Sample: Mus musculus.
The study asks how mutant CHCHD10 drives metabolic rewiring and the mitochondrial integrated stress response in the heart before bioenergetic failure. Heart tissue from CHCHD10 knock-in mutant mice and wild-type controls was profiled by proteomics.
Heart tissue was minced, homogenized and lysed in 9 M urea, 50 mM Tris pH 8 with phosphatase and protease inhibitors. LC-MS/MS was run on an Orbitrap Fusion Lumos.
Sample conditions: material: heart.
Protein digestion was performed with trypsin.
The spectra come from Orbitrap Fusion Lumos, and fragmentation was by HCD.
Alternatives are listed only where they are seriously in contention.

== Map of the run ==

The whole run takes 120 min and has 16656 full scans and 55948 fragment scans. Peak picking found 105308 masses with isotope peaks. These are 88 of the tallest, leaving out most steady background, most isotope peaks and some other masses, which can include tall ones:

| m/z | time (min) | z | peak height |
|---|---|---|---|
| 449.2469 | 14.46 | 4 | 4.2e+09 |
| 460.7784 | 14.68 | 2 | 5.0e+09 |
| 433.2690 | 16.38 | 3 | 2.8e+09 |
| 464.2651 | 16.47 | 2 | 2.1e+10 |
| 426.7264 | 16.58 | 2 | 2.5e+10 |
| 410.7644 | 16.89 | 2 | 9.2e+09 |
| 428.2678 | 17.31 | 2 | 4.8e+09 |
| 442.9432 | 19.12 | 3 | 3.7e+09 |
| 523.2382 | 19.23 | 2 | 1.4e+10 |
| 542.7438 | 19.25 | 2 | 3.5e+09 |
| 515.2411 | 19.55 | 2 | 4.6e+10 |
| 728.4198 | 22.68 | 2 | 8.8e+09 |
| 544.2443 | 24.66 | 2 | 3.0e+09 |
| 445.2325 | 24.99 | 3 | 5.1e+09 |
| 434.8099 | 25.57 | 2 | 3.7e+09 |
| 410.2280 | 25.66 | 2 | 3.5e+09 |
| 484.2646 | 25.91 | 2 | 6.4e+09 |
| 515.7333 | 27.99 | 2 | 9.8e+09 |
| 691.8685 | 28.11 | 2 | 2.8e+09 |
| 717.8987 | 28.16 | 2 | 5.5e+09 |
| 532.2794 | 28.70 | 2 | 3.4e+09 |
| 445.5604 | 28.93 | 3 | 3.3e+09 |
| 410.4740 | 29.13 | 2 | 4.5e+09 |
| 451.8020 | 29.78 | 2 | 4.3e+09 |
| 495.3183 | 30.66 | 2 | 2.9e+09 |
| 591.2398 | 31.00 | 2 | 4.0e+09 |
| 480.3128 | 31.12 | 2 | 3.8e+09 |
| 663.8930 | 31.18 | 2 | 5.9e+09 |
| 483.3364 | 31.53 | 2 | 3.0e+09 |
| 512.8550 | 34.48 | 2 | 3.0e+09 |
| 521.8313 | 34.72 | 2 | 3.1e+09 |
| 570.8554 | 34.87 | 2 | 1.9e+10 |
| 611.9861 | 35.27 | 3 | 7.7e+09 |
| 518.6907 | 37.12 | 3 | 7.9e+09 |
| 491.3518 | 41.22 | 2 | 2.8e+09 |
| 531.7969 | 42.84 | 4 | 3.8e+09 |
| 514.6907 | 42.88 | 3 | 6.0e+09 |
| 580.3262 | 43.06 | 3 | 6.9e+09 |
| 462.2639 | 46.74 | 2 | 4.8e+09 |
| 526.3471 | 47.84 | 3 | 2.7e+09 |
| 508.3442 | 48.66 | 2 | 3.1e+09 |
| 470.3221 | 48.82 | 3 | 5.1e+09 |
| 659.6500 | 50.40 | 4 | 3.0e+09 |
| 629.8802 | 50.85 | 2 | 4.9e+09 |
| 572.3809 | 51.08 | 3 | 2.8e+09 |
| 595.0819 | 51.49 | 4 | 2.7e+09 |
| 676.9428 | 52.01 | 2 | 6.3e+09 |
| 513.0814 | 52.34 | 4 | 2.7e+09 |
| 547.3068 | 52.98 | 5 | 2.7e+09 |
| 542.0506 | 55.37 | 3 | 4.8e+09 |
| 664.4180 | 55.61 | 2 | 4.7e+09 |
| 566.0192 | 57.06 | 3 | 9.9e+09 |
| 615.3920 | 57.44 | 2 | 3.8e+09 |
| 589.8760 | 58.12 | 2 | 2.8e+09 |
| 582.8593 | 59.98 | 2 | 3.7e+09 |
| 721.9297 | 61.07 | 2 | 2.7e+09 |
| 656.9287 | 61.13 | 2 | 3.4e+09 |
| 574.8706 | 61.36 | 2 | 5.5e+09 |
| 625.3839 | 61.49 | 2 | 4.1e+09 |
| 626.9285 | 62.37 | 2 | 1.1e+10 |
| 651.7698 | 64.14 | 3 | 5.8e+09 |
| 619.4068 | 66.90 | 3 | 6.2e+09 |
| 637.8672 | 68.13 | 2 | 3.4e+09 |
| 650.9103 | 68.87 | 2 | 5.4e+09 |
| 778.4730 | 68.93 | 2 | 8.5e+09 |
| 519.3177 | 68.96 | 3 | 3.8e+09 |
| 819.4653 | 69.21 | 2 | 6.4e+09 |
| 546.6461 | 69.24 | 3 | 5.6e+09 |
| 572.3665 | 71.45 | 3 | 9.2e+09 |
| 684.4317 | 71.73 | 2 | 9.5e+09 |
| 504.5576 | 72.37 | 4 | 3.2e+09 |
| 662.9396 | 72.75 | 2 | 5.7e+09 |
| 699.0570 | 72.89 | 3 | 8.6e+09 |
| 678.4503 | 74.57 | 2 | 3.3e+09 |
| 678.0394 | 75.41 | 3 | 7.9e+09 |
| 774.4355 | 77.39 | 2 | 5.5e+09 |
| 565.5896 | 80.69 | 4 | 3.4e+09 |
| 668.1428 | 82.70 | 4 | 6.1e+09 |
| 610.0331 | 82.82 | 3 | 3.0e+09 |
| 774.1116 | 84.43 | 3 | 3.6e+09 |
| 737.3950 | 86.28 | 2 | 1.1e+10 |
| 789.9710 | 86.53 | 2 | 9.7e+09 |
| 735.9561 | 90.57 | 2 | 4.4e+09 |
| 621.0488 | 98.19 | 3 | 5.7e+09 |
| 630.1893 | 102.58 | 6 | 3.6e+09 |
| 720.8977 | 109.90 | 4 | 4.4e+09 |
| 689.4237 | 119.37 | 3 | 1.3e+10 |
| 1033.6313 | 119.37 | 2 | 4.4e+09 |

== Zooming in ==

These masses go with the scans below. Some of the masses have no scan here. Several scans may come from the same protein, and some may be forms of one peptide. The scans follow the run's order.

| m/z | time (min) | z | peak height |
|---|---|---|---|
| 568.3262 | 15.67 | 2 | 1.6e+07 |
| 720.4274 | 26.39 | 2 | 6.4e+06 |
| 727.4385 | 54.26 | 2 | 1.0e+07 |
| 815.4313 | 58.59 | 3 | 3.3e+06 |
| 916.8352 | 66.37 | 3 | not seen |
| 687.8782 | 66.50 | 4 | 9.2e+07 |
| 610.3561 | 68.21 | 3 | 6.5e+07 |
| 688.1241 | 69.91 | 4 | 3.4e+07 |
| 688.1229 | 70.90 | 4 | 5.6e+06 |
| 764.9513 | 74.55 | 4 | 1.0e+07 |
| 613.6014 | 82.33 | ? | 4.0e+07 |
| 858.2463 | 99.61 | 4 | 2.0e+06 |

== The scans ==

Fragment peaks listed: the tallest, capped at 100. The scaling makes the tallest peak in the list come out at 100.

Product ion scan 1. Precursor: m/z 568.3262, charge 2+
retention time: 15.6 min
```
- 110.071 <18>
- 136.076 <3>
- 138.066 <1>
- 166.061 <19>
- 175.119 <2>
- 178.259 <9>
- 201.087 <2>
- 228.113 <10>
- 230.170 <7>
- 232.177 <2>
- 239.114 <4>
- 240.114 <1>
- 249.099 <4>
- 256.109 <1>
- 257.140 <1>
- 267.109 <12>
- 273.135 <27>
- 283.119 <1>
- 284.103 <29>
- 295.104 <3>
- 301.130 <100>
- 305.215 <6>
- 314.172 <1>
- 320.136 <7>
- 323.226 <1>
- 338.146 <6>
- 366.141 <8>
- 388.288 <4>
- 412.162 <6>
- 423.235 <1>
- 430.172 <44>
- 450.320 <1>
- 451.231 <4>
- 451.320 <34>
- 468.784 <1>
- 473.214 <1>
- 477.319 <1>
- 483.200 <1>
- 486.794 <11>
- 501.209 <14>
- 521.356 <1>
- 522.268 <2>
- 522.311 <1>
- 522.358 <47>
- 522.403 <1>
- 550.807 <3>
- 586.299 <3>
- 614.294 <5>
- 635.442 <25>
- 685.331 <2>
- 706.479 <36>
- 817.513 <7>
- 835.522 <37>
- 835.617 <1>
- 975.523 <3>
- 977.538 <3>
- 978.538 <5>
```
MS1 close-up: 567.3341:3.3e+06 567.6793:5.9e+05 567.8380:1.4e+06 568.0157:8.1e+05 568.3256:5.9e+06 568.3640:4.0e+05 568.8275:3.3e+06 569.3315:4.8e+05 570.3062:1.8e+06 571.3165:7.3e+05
Leading candidate: YHEALAK[TMTpro]
Reliability: 99%
From: Superoxide dismutase [Mn], mitochondrial (Sod2, P09671)
What each peak is: y1 = 451.320, y2 = 522.358, y3 = 635.442, y4 = 706.479, y5 = 835.522, y6^2 = 486.794, b2 = 301.130, b3 = 430.172, b4 = 501.209, b5 = 614.294, b6 = 685.331, y5-18 = 817.513, b2-18 = 283.119, b3-18 = 412.162, b4-18 = 483.200, a2 = 273.135, a4 = 473.214, a5 = 586.299, int. EA = 201.087, int. HE-28 = 239.114, int. HE-18 = 249.099, int. HE = 267.109, int. EAL = 314.172, int. HEA-18 = 320.136, int. HEA = 338.146, int. HEAL = 451.231, immonium H = 110.071, immonium Y = 136.076, intact tag = 305.215

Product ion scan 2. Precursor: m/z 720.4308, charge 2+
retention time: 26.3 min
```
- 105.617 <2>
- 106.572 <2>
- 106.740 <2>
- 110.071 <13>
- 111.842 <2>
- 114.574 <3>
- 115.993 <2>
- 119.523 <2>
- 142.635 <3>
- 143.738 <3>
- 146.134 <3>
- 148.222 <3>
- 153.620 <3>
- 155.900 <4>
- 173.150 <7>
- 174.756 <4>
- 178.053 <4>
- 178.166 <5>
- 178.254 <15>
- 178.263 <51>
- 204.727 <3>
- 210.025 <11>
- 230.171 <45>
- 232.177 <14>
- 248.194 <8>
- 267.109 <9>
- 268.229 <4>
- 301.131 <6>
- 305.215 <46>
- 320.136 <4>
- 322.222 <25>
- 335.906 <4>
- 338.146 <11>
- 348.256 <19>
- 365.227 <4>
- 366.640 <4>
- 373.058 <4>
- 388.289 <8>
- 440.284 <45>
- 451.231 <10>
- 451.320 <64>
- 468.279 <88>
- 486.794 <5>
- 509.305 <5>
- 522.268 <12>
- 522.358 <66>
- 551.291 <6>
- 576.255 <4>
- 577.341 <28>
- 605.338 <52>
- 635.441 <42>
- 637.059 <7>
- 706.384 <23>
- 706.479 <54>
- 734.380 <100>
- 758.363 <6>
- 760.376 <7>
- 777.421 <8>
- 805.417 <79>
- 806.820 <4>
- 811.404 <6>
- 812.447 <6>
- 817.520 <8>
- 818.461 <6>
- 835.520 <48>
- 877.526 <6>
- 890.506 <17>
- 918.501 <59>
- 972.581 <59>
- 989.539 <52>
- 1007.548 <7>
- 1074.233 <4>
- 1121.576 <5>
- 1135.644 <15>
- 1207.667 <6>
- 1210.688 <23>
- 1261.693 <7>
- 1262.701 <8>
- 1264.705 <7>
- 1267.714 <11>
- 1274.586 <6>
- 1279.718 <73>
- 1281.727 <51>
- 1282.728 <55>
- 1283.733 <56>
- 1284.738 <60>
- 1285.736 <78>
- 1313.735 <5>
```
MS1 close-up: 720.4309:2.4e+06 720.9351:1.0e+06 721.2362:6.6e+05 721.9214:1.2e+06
Compared with scan 1, the neutral mass is about 304.21 Da heavier. Shared peaks include that scan's y1, y2, y3, y4, y5 and y6^2. Shifted by that mass: scan 1's b2 to 605.338, b3 to 734.380, b4 to 805.417, b5 to 918.501, b6 to 989.539.
Leading candidate: [TMTpro]-YHEALAK[TMTpro]
Reliability: 99%
From: Superoxide dismutase [Mn], mitochondrial (Sod2, P09671)
What each peak is: y1 = 451.320, y2 = 522.358, y3 = 635.441, y4 = 706.479, y5 = 835.520, y6 = 972.581, y6^2 = 486.794, b1 = 468.279, b2 = 605.338, b3 = 734.380, b4 = 805.417, b5 = 918.501, b6 = 989.539, a1 = 440.284, a2 = 577.341, a3 = 706.384, a4 = 777.421, a5 = 890.506, int. HE = 267.109, int. HEA-18 = 320.136, int. HEA = 338.146, int. HEAL = 451.231, immonium H = 110.071, intact tag = 305.215

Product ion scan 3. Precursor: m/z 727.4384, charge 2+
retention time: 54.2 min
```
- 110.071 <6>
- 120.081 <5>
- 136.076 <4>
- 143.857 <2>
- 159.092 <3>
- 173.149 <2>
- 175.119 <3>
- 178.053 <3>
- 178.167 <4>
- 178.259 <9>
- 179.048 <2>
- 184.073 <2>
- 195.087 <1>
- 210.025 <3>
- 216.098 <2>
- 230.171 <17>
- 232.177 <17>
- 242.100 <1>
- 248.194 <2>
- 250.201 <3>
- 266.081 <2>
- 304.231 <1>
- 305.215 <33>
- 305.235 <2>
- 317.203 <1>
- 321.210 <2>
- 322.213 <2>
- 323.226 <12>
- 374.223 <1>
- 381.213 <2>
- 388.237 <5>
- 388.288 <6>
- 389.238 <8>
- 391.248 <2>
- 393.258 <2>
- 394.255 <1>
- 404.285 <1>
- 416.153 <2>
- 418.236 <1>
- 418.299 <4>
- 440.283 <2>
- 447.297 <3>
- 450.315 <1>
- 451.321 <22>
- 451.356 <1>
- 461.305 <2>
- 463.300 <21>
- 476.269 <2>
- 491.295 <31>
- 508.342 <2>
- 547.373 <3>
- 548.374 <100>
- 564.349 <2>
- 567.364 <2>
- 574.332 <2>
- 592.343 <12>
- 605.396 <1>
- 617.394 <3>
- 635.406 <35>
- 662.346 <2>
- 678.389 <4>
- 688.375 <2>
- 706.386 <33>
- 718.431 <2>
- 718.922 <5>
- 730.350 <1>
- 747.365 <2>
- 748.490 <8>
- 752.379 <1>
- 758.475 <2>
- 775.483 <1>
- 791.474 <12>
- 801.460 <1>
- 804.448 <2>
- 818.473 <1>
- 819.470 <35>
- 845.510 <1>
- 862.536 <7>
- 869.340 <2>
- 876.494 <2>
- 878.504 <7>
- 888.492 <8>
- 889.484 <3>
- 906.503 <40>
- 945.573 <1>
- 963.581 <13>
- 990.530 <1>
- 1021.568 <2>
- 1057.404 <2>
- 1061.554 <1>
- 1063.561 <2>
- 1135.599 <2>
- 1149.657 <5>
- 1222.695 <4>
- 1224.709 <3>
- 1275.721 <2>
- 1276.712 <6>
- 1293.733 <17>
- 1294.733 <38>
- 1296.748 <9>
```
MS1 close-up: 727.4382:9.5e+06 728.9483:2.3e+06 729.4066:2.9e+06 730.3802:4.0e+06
Leading candidate: [TMTpro]-WTNLSPK[TMTpro]
Reliability: 99%
From: Superoxide dismutase [Mn], mitochondrial (Sod2, P09671)
What each peak is: y1 = 451.321, y2 = 548.374, y3 = 635.406, y4 = 748.490, y5 = 862.536, y6 = 963.581, b1 = 491.295, b2 = 592.343, b3 = 706.386, b4 = 819.470, b5 = 906.503, y3-18 = 617.394, y5-17 = 845.510, y6-18 = 945.573, b2-18 = 574.332, b3-18 = 688.375, b4-18 = 801.460, b5-18 = 888.492, b5-17 = 889.484, a1 = 463.300, a2 = 564.349, a3 = 678.389, a4 = 791.474, a5 = 878.504, precursor-18^2 = 718.431, precursor-17^2 = 718.922, int. TN = 216.098, immonium W = 159.092, intact tag = 305.215

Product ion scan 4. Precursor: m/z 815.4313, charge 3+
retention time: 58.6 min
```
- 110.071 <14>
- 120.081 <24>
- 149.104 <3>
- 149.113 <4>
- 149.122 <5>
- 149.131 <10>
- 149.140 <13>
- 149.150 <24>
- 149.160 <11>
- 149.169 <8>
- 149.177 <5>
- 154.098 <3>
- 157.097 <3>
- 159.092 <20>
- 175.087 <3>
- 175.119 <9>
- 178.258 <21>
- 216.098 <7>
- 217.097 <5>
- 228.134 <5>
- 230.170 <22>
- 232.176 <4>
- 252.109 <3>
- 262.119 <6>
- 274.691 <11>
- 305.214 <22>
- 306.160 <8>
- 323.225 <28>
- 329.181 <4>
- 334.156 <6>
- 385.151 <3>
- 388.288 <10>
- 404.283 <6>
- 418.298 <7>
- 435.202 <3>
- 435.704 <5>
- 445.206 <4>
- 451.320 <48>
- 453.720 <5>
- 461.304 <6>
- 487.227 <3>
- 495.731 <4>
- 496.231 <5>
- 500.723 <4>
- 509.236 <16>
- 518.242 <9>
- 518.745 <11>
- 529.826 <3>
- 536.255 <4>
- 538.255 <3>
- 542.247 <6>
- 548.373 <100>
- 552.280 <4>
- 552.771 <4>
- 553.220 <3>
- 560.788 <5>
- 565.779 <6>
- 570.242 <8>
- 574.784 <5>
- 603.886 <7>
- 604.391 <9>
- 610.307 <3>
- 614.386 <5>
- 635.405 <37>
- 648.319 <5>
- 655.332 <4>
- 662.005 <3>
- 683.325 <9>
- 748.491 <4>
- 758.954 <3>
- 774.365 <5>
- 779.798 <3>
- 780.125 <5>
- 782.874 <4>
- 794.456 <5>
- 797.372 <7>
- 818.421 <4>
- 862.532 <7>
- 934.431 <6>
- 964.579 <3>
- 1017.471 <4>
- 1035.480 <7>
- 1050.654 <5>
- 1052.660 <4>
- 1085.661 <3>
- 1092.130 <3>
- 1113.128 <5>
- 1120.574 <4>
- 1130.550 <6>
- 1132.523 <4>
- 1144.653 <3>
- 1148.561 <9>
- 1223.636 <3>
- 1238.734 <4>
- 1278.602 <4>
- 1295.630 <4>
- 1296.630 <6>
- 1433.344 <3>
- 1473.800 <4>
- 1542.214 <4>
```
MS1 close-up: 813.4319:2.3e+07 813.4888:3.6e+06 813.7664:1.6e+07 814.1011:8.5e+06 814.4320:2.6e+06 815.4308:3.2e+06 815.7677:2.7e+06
Against scan 3, this peptide measures about 990.41 Da heavier. The peaks in common include scan 3's y1, y2, y3, y4 and y5.
Leading candidate: FNGGGHINHTIFWTNLSPK[TMTpro]
Reliability: 99%
From: Superoxide dismutase [Mn], mitochondrial (Sod2, P09671)
What each peak is: y1 = 451.320, y2 = 548.373, y2^2 = 274.691, y3 = 635.405, y4 = 748.491, y5 = 862.532, b2 = 262.119, b6 = 570.242, b7 = 683.325, b8 = 797.372, b9 = 934.431, b10 = 1035.480, b10^2 = 518.242, b11 = 1148.561, b11^2 = 574.784, b12 = 1295.630, b12^2 = 648.319, b6-17 = 553.220, b10-18 = 1017.471, b10-18^2 = 509.236, b11-18 = 1130.550, b11-18^2 = 565.779, b12-17 = 1278.602, b14-18^2 = 782.874, a6 = 542.247, a7 = 655.332, a11 = 1120.574, int. TN = 216.098, int. IN = 228.134, int. NH = 252.109, int. FW-28 = 306.160, int. TNL = 329.181, int. FW = 334.156, int. FWT = 435.202, immonium H = 110.071, immonium F = 120.081, immonium W = 159.092, intact tag = 305.214, b10^2 iso1 = 518.745, b12 iso1 = 1296.630

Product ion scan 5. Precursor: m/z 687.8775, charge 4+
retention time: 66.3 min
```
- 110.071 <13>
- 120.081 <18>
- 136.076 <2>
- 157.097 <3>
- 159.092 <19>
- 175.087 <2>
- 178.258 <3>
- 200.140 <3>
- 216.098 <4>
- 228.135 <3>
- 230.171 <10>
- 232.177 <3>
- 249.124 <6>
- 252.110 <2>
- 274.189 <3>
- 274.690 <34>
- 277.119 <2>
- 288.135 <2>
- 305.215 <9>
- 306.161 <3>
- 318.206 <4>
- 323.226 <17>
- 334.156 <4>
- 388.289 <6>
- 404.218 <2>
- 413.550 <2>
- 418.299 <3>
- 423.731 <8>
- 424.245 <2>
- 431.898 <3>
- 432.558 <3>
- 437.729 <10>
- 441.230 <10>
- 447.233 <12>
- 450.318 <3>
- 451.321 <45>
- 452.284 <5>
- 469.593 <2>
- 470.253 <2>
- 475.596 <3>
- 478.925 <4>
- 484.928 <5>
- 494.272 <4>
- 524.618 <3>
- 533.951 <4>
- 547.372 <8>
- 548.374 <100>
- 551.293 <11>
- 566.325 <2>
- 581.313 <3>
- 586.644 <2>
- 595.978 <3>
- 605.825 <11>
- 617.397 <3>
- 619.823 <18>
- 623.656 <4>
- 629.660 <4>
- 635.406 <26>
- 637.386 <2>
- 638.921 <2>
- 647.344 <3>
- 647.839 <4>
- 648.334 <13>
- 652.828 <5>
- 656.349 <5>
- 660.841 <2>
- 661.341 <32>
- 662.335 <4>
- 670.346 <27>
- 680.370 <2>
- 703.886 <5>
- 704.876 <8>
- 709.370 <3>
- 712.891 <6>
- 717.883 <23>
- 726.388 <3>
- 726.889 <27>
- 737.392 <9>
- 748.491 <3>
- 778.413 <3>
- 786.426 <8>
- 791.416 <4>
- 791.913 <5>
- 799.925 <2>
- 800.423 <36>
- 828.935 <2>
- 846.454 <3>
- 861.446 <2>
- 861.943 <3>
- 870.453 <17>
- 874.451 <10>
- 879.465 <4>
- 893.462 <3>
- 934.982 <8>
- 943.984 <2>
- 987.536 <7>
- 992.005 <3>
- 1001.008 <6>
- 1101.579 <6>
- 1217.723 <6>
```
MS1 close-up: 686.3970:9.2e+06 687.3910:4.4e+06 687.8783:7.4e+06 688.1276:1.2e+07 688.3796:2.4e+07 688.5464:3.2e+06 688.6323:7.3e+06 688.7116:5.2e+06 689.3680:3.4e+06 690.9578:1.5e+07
Relative to scan 4, this peptide measures about 304.21 Da heavier. Recurring here: scan 4's y1, y2, y2^2, y3 and y4. Shifted by that mass, divided by the ion's charge: that scan's b2 to 566.325, b6 to 874.451, b7 to 987.536, b8 to 1101.579, b10^2 to 670.346.
Leading candidate: [TMTpro]-FNGGGHINHTIFWTNLSPK[TMTpro]
Reliability: 99%
From: Superoxide dismutase [Mn], mitochondrial (Sod2, P09671)
What each peak is: y1 = 451.321, y2 = 548.374, y2^2 = 274.690, y3 = 635.406, y3^2 = 318.206, y4 = 748.491, b1 = 452.284, b2 = 566.325, b4 = 680.370, b5 = 737.392, b6 = 874.451, b6^2 = 437.729, b7 = 987.536, b7^2 = 494.272, b8 = 1101.579, b8^2 = 551.293, b9^2 = 619.823, b9^3 = 413.550, b10^2 = 670.346, b10^3 = 447.233, b11^2 = 726.889, b11^3 = 484.928, b12^2 = 800.423, b12^3 = 533.951, b13^2 = 893.462, b13^3 = 595.978, b14^2 = 943.984, b14^3 = 629.660, b15^2 = 1001.008, y3-18 = 617.397, b10-18^2 = 661.341, b11-18^2 = 717.883, b12-18^2 = 791.416, b12-17^2 = 791.913, b14-18^2 = 934.982, b15-18^2 = 992.005, a6 = 846.454, int. IN-28 = 200.140, int. TN = 216.098, int. IN = 228.135, int. NH = 252.110, int. WT = 288.135, int. FW-28 = 306.161, int. FW = 334.156, immonium H = 110.071, immonium F = 120.081, immonium W = 159.092, intact tag = 305.215

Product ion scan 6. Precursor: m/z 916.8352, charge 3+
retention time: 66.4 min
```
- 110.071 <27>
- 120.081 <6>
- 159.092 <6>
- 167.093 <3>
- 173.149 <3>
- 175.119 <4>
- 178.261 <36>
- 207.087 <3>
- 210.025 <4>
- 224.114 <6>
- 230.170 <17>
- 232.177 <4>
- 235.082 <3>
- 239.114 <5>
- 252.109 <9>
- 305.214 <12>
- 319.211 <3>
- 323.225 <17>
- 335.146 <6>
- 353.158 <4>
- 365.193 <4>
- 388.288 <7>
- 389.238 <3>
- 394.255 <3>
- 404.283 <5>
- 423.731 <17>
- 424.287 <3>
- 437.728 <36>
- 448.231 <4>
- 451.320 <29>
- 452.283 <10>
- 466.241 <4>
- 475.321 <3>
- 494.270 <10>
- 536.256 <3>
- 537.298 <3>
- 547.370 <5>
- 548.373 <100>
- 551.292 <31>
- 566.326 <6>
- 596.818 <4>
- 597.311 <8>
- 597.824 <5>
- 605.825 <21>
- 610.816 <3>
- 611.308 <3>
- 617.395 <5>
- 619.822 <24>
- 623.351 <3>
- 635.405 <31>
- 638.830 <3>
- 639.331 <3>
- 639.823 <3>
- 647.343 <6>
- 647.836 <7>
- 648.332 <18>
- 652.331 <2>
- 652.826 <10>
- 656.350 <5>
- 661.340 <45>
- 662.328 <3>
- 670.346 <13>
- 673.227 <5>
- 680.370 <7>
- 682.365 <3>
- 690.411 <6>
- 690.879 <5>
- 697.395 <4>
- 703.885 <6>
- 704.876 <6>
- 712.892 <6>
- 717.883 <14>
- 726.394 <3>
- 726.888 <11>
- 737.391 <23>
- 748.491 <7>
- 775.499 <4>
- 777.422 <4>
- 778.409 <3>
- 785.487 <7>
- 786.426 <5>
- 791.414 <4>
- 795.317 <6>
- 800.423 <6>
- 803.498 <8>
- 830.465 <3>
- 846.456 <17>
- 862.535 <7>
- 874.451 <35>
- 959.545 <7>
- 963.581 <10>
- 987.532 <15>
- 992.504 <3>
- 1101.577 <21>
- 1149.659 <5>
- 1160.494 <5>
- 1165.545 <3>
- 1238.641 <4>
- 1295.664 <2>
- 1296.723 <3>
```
The same neutral mass as scan 5, at another charge and at about the same time. The peaks in common include that scan's b9^2, b10^2, b11^2, b12^2, y1, y2, y3 and y4.
Leading candidate: [TMTpro]-FNGGGHINHTIFWTNLSPK[TMTpro]
Reliability: 99%
From: Superoxide dismutase [Mn], mitochondrial (Sod2, P09671)
What each peak is: y1 = 451.320, y2 = 548.373, y3 = 635.405, y4 = 748.491, y5 = 862.535, y6 = 963.581, y7 = 1149.659, y8 = 1296.723, b1 = 452.283, b2 = 566.326, b3 = 623.351, b4 = 680.370, b5 = 737.391, b6 = 874.451, b6^2 = 437.728, b7 = 987.532, b7^2 = 494.270, b8 = 1101.577, b8^2 = 551.292, b9 = 1238.641, b9^2 = 619.822, b10^2 = 670.346, b11^2 = 726.888, b12^2 = 800.423, y3-18 = 617.395, b9-18^2 = 610.816, b9-17^2 = 611.308, b10-18^2 = 661.340, b11-18^2 = 717.883, b12-18^2 = 791.414, a1 = 424.287, a6 = 846.456, a7 = 959.545, int. NH-28 = 224.114, int. HT = 239.114, int. NH = 252.109, int. NHT-18 = 335.146, int. NHT = 353.158, int. HIN = 365.193, int. INHT = 466.241, immonium H = 110.071, immonium F = 120.081, immonium W = 159.092, intact tag = 305.214

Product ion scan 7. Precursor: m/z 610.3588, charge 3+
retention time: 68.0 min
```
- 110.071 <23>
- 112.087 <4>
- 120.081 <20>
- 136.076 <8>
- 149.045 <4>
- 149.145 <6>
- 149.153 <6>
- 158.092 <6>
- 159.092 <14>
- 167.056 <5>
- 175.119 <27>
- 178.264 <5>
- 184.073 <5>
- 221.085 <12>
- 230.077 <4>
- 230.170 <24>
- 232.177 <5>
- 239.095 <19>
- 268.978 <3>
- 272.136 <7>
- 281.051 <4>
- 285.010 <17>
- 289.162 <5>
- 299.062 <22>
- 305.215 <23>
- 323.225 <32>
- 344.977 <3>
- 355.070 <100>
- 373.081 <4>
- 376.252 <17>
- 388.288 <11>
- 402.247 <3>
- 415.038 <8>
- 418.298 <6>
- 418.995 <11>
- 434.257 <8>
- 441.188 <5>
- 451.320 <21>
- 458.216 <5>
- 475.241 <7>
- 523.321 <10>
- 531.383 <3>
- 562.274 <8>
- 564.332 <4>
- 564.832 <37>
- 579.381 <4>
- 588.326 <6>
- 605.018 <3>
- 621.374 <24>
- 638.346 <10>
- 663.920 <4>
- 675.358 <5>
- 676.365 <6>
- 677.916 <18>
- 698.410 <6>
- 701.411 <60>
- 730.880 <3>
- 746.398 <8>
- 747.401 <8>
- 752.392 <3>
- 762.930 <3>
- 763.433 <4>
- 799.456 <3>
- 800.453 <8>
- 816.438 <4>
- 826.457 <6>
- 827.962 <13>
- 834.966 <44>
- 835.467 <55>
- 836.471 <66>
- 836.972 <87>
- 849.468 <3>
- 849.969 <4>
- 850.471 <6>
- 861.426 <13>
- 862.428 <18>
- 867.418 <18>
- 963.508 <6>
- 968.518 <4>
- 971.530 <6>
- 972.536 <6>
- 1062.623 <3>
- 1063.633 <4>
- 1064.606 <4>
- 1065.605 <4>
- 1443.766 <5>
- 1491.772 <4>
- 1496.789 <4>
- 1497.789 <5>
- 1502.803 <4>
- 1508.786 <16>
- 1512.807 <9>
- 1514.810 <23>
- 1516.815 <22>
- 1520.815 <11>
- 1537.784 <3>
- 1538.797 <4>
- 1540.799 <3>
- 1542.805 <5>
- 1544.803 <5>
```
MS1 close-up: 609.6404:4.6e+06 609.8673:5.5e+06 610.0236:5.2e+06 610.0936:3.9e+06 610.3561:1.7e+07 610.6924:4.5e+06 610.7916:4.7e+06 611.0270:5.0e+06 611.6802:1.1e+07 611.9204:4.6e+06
Leading candidate: [TMTpro]-EK[TMTpro]FDLIWNR
Reliability: 99%
From: ATP synthase mitochondrial F1 complex assembly factor 1 (Atpaf1, Q811I0)
What each peak is: y1 = 175.119, y2 = 289.162, y3 = 475.241, y4 = 588.326, y5 = 701.411, y6 = 816.438, y7 = 963.508, y8^2 = 698.410, b1 = 434.257, b4^2 = 564.832, b5^2 = 621.374, b6^2 = 677.916, y1-17 = 158.092, y2-17 = 272.136, y3-17 = 458.216, immonium R-17 = 112.087, immonium F = 120.081, immonium W = 159.092, intact tag = 305.215

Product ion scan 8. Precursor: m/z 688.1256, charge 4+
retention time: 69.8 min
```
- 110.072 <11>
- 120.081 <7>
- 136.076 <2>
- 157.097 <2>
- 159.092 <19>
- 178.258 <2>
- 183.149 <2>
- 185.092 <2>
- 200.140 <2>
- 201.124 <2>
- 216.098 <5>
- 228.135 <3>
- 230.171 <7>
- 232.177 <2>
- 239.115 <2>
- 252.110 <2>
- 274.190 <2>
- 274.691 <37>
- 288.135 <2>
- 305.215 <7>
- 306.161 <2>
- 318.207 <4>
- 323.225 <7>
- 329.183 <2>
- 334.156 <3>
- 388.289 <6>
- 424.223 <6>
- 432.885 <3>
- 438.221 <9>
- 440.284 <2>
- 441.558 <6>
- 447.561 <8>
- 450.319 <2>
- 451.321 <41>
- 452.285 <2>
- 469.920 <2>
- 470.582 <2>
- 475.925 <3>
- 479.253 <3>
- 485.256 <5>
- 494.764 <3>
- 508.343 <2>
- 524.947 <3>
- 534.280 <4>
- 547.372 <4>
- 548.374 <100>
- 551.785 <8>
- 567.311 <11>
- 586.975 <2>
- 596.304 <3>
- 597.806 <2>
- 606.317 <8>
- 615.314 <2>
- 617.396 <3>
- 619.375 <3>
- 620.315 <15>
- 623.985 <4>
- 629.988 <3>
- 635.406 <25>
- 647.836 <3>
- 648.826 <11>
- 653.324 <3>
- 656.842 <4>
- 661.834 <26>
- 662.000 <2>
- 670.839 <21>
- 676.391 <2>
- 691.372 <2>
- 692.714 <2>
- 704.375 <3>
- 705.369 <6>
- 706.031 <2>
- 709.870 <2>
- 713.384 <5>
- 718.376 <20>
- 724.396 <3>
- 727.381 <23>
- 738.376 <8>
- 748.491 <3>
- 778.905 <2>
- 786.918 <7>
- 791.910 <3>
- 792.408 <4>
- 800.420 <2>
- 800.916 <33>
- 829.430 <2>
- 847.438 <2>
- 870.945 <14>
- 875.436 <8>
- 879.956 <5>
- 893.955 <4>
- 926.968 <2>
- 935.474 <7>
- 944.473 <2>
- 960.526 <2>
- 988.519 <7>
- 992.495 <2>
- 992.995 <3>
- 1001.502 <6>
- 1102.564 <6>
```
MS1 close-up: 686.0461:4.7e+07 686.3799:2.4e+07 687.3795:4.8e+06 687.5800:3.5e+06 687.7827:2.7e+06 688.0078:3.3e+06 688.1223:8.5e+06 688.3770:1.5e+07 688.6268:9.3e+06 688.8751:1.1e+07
Against scan 6, the neutral mass is about 0.99 Da heavier. The peaks in common include scan 6's b1, y1, y2, y3 and y4. Moved by the same mass, divided by the ion's charge: scan 6's b2 to 567.311, b5 to 738.376, b6 to 875.436, b6^2 to 438.221, b7 to 988.519.
Leading candidate: [TMTpro]-FN[Deamidated]GGGHINHTIFWTNLSPK[TMTpro]
Reliability: 99%
From: Superoxide dismutase [Mn], mitochondrial (Sod2, P09671)
What each peak is: y1 = 451.321, y2 = 548.374, y2^2 = 274.691, y3 = 635.406, y3^2 = 318.207, y4 = 748.491, b1 = 452.285, b2 = 567.311, b5 = 738.376, b6 = 875.436, b6^2 = 438.221, b7 = 988.519, b7^2 = 494.764, b8 = 1102.564, b8^2 = 551.785, b9^2 = 620.315, b10^2 = 670.839, b10^3 = 447.561, b11^2 = 727.381, b11^3 = 485.256, b12^2 = 800.916, b12^3 = 534.280, b13^2 = 893.955, b13^3 = 596.304, b14^2 = 944.473, b14^3 = 629.988, b15^2 = 1001.502, y3-18 = 617.396, b3-18 = 606.317, b10-18^2 = 661.834, b11-18^2 = 718.376, b12-18^2 = 791.910, b12-17^2 = 792.408, b14-18^2 = 935.474, b15-18^2 = 992.495, b15-17^2 = 992.995, a6 = 847.438, a7 = 960.526, int. SP-28 = 157.097, int. SP = 185.092, int. IN-28 = 200.140, int. LS = 201.124, int. TN = 216.098, int. IN = 228.135, int. HT = 239.115, int. NH = 252.110, int. WT = 288.135, int. FW-28 = 306.161, int. TNL = 329.183, int. FW = 334.156, immonium H = 110.072, immonium F = 120.081, immonium W = 159.092, intact tag = 305.215

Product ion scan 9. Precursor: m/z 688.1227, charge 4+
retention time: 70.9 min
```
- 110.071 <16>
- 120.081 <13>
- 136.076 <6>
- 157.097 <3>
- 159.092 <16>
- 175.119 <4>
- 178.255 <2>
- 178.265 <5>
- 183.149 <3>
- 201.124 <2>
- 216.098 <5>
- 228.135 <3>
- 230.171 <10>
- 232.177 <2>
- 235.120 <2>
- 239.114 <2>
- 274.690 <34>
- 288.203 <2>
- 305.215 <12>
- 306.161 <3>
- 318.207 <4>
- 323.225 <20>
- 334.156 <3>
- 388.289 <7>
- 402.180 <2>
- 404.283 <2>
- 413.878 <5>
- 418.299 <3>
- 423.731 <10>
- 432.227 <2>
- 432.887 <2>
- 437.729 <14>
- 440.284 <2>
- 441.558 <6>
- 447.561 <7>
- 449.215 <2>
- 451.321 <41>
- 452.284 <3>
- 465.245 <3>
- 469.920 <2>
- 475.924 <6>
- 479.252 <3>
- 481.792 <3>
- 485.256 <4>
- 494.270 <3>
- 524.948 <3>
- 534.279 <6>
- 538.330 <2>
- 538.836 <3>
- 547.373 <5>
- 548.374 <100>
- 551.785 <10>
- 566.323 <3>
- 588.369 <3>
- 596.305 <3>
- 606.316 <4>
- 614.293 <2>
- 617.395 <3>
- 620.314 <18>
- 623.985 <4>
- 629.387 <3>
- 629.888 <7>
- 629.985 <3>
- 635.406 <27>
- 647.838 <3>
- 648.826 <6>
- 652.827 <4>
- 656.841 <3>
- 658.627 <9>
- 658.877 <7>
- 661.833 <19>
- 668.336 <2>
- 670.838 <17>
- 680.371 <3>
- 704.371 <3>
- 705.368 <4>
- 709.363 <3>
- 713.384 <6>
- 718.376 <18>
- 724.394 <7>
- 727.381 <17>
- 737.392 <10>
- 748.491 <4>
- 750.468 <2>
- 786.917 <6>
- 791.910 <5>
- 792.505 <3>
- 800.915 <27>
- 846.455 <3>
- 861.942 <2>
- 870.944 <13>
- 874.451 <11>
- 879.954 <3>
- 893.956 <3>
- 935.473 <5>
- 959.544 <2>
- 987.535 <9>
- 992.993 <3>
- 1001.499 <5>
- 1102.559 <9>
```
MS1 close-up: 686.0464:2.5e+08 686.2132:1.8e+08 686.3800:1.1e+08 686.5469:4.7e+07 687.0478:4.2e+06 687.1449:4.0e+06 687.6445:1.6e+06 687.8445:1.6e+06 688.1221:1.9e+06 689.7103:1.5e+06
Same precursor as scan 8. A modification may sit on another residue here, which would move the fragments between the two sites. Shared peaks include scan 8's b14^3, b15^2, y1, y2, y2^2, y3, y3^2 and y4.
Leading candidate: [TMTpro]-FNGGGHIN[Deamidated]HTIFWTNLSPK[TMTpro]
Reliability: 99%
From: Superoxide dismutase [Mn], mitochondrial (Sod2, P09671)
What each peak is: y1 = 451.321, y2 = 548.374, y2^2 = 274.690, y3 = 635.406, y3^2 = 318.207, y4 = 748.491, b1 = 452.284, b2 = 566.323, b4 = 680.371, b5 = 737.392, b6 = 874.451, b6^2 = 437.729, b7 = 987.535, b7^2 = 494.270, b8 = 1102.559, b8^2 = 551.785, b9^2 = 620.314, b9^3 = 413.878, b10^2 = 670.838, b10^3 = 447.561, b11^2 = 727.381, b11^3 = 485.256, b12^2 = 800.915, b12^3 = 534.279, b13^2 = 893.956, b13^3 = 596.305, b14^3 = 629.985, b15^2 = 1001.499, y3-18 = 617.395, b3-17 = 606.316, b10-18^2 = 661.833, b11-18^2 = 718.376, b12-18^2 = 791.910, b14-18^2 = 935.473, b15-17^2 = 992.993, a2 = 538.330, a6 = 846.455, a7 = 959.544, int. LS = 201.124, int. TN = 216.098, int. NL = 228.135, int. HT = 239.114, int. FW-28 = 306.161, int. FW = 334.156, int. WTN = 402.180, immonium H = 110.071, immonium F = 120.081, immonium W = 159.092, intact tag = 305.215

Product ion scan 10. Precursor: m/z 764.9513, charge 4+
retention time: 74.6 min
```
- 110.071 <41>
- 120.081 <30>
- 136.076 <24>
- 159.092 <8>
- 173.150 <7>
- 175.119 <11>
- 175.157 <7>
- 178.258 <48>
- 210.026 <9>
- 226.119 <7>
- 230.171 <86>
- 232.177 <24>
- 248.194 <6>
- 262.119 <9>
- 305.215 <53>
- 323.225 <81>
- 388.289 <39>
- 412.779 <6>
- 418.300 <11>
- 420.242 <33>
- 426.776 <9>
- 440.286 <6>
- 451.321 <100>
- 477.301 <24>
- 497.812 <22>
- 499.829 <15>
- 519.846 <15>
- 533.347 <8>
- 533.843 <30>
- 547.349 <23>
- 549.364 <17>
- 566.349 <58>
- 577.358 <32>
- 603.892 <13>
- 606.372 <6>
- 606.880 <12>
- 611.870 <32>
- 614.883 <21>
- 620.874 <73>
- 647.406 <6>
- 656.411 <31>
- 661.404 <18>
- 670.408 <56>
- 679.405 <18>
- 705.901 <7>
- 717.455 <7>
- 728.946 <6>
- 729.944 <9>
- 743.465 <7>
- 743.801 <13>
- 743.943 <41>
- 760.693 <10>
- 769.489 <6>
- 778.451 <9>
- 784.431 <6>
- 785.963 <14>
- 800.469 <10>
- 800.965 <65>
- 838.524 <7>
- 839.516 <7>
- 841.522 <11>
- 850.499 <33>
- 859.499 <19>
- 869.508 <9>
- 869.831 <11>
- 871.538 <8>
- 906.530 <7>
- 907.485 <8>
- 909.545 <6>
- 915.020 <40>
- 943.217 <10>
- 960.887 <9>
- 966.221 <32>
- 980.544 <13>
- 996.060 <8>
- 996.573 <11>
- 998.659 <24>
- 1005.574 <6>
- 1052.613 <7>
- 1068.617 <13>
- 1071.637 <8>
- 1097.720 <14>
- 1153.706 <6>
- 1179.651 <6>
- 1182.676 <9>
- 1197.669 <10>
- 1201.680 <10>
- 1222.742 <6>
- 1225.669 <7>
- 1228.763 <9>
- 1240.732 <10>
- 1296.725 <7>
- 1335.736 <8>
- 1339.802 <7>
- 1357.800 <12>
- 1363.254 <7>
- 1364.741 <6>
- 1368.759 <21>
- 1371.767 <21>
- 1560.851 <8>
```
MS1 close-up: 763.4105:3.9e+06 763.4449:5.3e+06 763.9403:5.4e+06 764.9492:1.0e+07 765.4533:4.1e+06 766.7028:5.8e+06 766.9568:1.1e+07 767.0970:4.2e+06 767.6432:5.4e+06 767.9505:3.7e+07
Leading candidate: [TMTpro]-DK[TMTpro]TLSSVFNVEMVK[TMTpro]DK[TMTpro]
Reliability: 99%
From: ATP synthase mitochondrial F1 complex assembly factor 1 (Atpaf1, Q811I0)
What each peak is: y1 = 451.321, y2 = 566.349, y3 = 998.659, y3^2 = 499.829, y4 = 1097.720, y4^2 = 549.364, y5 = 1228.763, y5^2 = 614.883, y6 = 1357.800, y6^2 = 679.405, y7^2 = 728.946, y8^2 = 785.963, y9^2 = 859.499, y12^2 = 996.060, y13^2 = 1052.613, b1 = 420.242, b2^2 = 426.776, b3^2 = 477.301, b4^2 = 533.843, b5 = 1153.706, b5^2 = 577.358, b6 = 1240.732, b6^2 = 620.874, b7 = 1339.802, b7^2 = 670.408, b8^2 = 743.943, b9^2 = 800.965, b10^2 = 850.499, b11^2 = 915.020, b12^2 = 980.544, y5-17^2 = 606.372, b6-18 = 1222.742, b6-18^2 = 611.870, b7-18^2 = 661.404, precursor-17^4 = 760.693, int. FN = 262.119, int. VK[TMTpro]D = 647.406, int. MVK[TMTpro]D = 778.451, immonium F = 120.081, intact tag = 305.215

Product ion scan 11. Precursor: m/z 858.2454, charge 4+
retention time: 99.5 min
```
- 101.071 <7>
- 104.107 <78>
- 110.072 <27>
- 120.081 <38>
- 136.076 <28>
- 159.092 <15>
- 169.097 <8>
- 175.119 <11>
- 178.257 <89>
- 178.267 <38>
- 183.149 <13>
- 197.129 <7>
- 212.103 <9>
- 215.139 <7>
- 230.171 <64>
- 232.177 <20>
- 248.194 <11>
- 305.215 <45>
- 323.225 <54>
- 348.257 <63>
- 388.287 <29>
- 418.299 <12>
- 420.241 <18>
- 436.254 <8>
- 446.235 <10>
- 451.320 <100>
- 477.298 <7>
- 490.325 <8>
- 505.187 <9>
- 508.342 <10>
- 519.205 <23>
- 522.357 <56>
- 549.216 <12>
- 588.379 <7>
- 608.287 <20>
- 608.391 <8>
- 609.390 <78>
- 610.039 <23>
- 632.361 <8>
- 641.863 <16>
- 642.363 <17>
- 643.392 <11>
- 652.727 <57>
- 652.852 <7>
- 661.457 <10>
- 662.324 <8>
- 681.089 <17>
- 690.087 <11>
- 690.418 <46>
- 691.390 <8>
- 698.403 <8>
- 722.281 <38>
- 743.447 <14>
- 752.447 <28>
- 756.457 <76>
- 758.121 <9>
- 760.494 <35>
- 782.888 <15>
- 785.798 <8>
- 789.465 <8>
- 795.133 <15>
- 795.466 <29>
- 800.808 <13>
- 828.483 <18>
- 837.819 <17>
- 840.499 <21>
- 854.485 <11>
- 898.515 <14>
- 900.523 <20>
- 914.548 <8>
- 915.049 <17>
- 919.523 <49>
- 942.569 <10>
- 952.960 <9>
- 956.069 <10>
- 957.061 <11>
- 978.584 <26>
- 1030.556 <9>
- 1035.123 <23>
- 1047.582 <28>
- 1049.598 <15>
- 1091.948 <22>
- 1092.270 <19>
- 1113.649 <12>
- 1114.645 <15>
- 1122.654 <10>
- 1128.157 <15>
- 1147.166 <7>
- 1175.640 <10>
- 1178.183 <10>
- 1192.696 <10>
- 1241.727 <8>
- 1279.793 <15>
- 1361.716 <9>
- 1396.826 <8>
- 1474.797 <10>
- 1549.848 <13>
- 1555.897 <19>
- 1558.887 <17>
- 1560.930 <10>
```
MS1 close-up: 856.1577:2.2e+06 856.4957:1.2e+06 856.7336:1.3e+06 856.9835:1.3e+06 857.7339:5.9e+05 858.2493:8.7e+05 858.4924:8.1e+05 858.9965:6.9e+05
Leading candidate: [TMTpro]-DK[TMTpro]TAEEIK[TMTpro]QIWQQYFSAK[TMTpro]
Reliability: 99%
From: ATP synthase mitochondrial F1 complex assembly factor 1 (Atpaf1, Q811I0)
What each peak is: y1 = 451.320, y2 = 522.357, y3 = 609.390, y4 = 756.457, y5 = 919.523, y6 = 1047.582, y7 = 1175.640, y8 = 1361.716, y9 = 1474.797, b1 = 420.241, b3^2 = 477.298, b6^2 = 641.863, b7^2 = 698.403, b8^2 = 914.548, b8^3 = 610.039, b9^2 = 978.584, b9^3 = 652.727, b10^2 = 1035.123, b10^3 = 690.418, b11^2 = 1128.157, b11^3 = 752.447, b12^3 = 795.133, b13^3 = 837.819, y6-17 = 1030.556, immonium Q = 101.071, immonium F = 120.081, immonium Y = 136.076, immonium W = 159.092, intact tag = 305.215, b6^2 iso1 = 642.363, b12^3 iso1 = 795.466

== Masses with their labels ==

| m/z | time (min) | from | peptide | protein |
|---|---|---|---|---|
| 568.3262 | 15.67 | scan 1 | YHEALAK[TMTpro] | Sod2 |
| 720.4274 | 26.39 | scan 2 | [TMTpro]-YHEALAK[TMTpro] | Sod2 |
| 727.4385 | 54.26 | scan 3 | [TMTpro]-WTNLSPK[TMTpro] | Sod2 |
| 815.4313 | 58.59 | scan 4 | FNGGGHINHTIFWTNLSPK[TMTpro] | Sod2 |
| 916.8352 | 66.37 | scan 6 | [TMTpro]-FNGGGHINHTIFWTNLSPK[TMTpro] | Sod2 |
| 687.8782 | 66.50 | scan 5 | [TMTpro]-FNGGGHINHTIFWTNLSPK[TMTpro] | Sod2 |
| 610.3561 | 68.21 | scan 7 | [TMTpro]-EK[TMTpro]FDLIWNR | Atpaf1 |
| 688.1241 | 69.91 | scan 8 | [TMTpro]-FN[Deamidated]GGGHINHTIFWTNLSPK[TMTpro] | Sod2 |
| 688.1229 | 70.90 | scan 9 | [TMTpro]-FNGGGHIN[Deamidated]HTIFWTNLSPK[TMTpro] | Sod2 |
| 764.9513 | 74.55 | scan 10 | [TMTpro]-DK[TMTpro]TLSSVFNVEMVK[TMTpro]DK[TMTpro] | Atpaf1 |
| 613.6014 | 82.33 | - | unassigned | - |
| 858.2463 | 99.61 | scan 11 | [TMTpro]-DK[TMTpro]TAEEIK[TMTpro]QIWQQYFSAK[TMTpro] | Atpaf1 |

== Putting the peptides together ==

- Scans 1, 2, 3, 4, 5, 6, 8 and 9: 3 peptides of Superoxide dismutase [Mn], mitochondrial (Sod2, P09671). These scans cover residues 69-75 and 90-108 of its 222 residues.
- Scans 7, 10 and 11: 3 peptides of ATP synthase mitochondrial F1 complex assembly factor 1 (Atpaf1, Q811I0). These scans cover residues 137-168 and 178-186 of its 324 residues.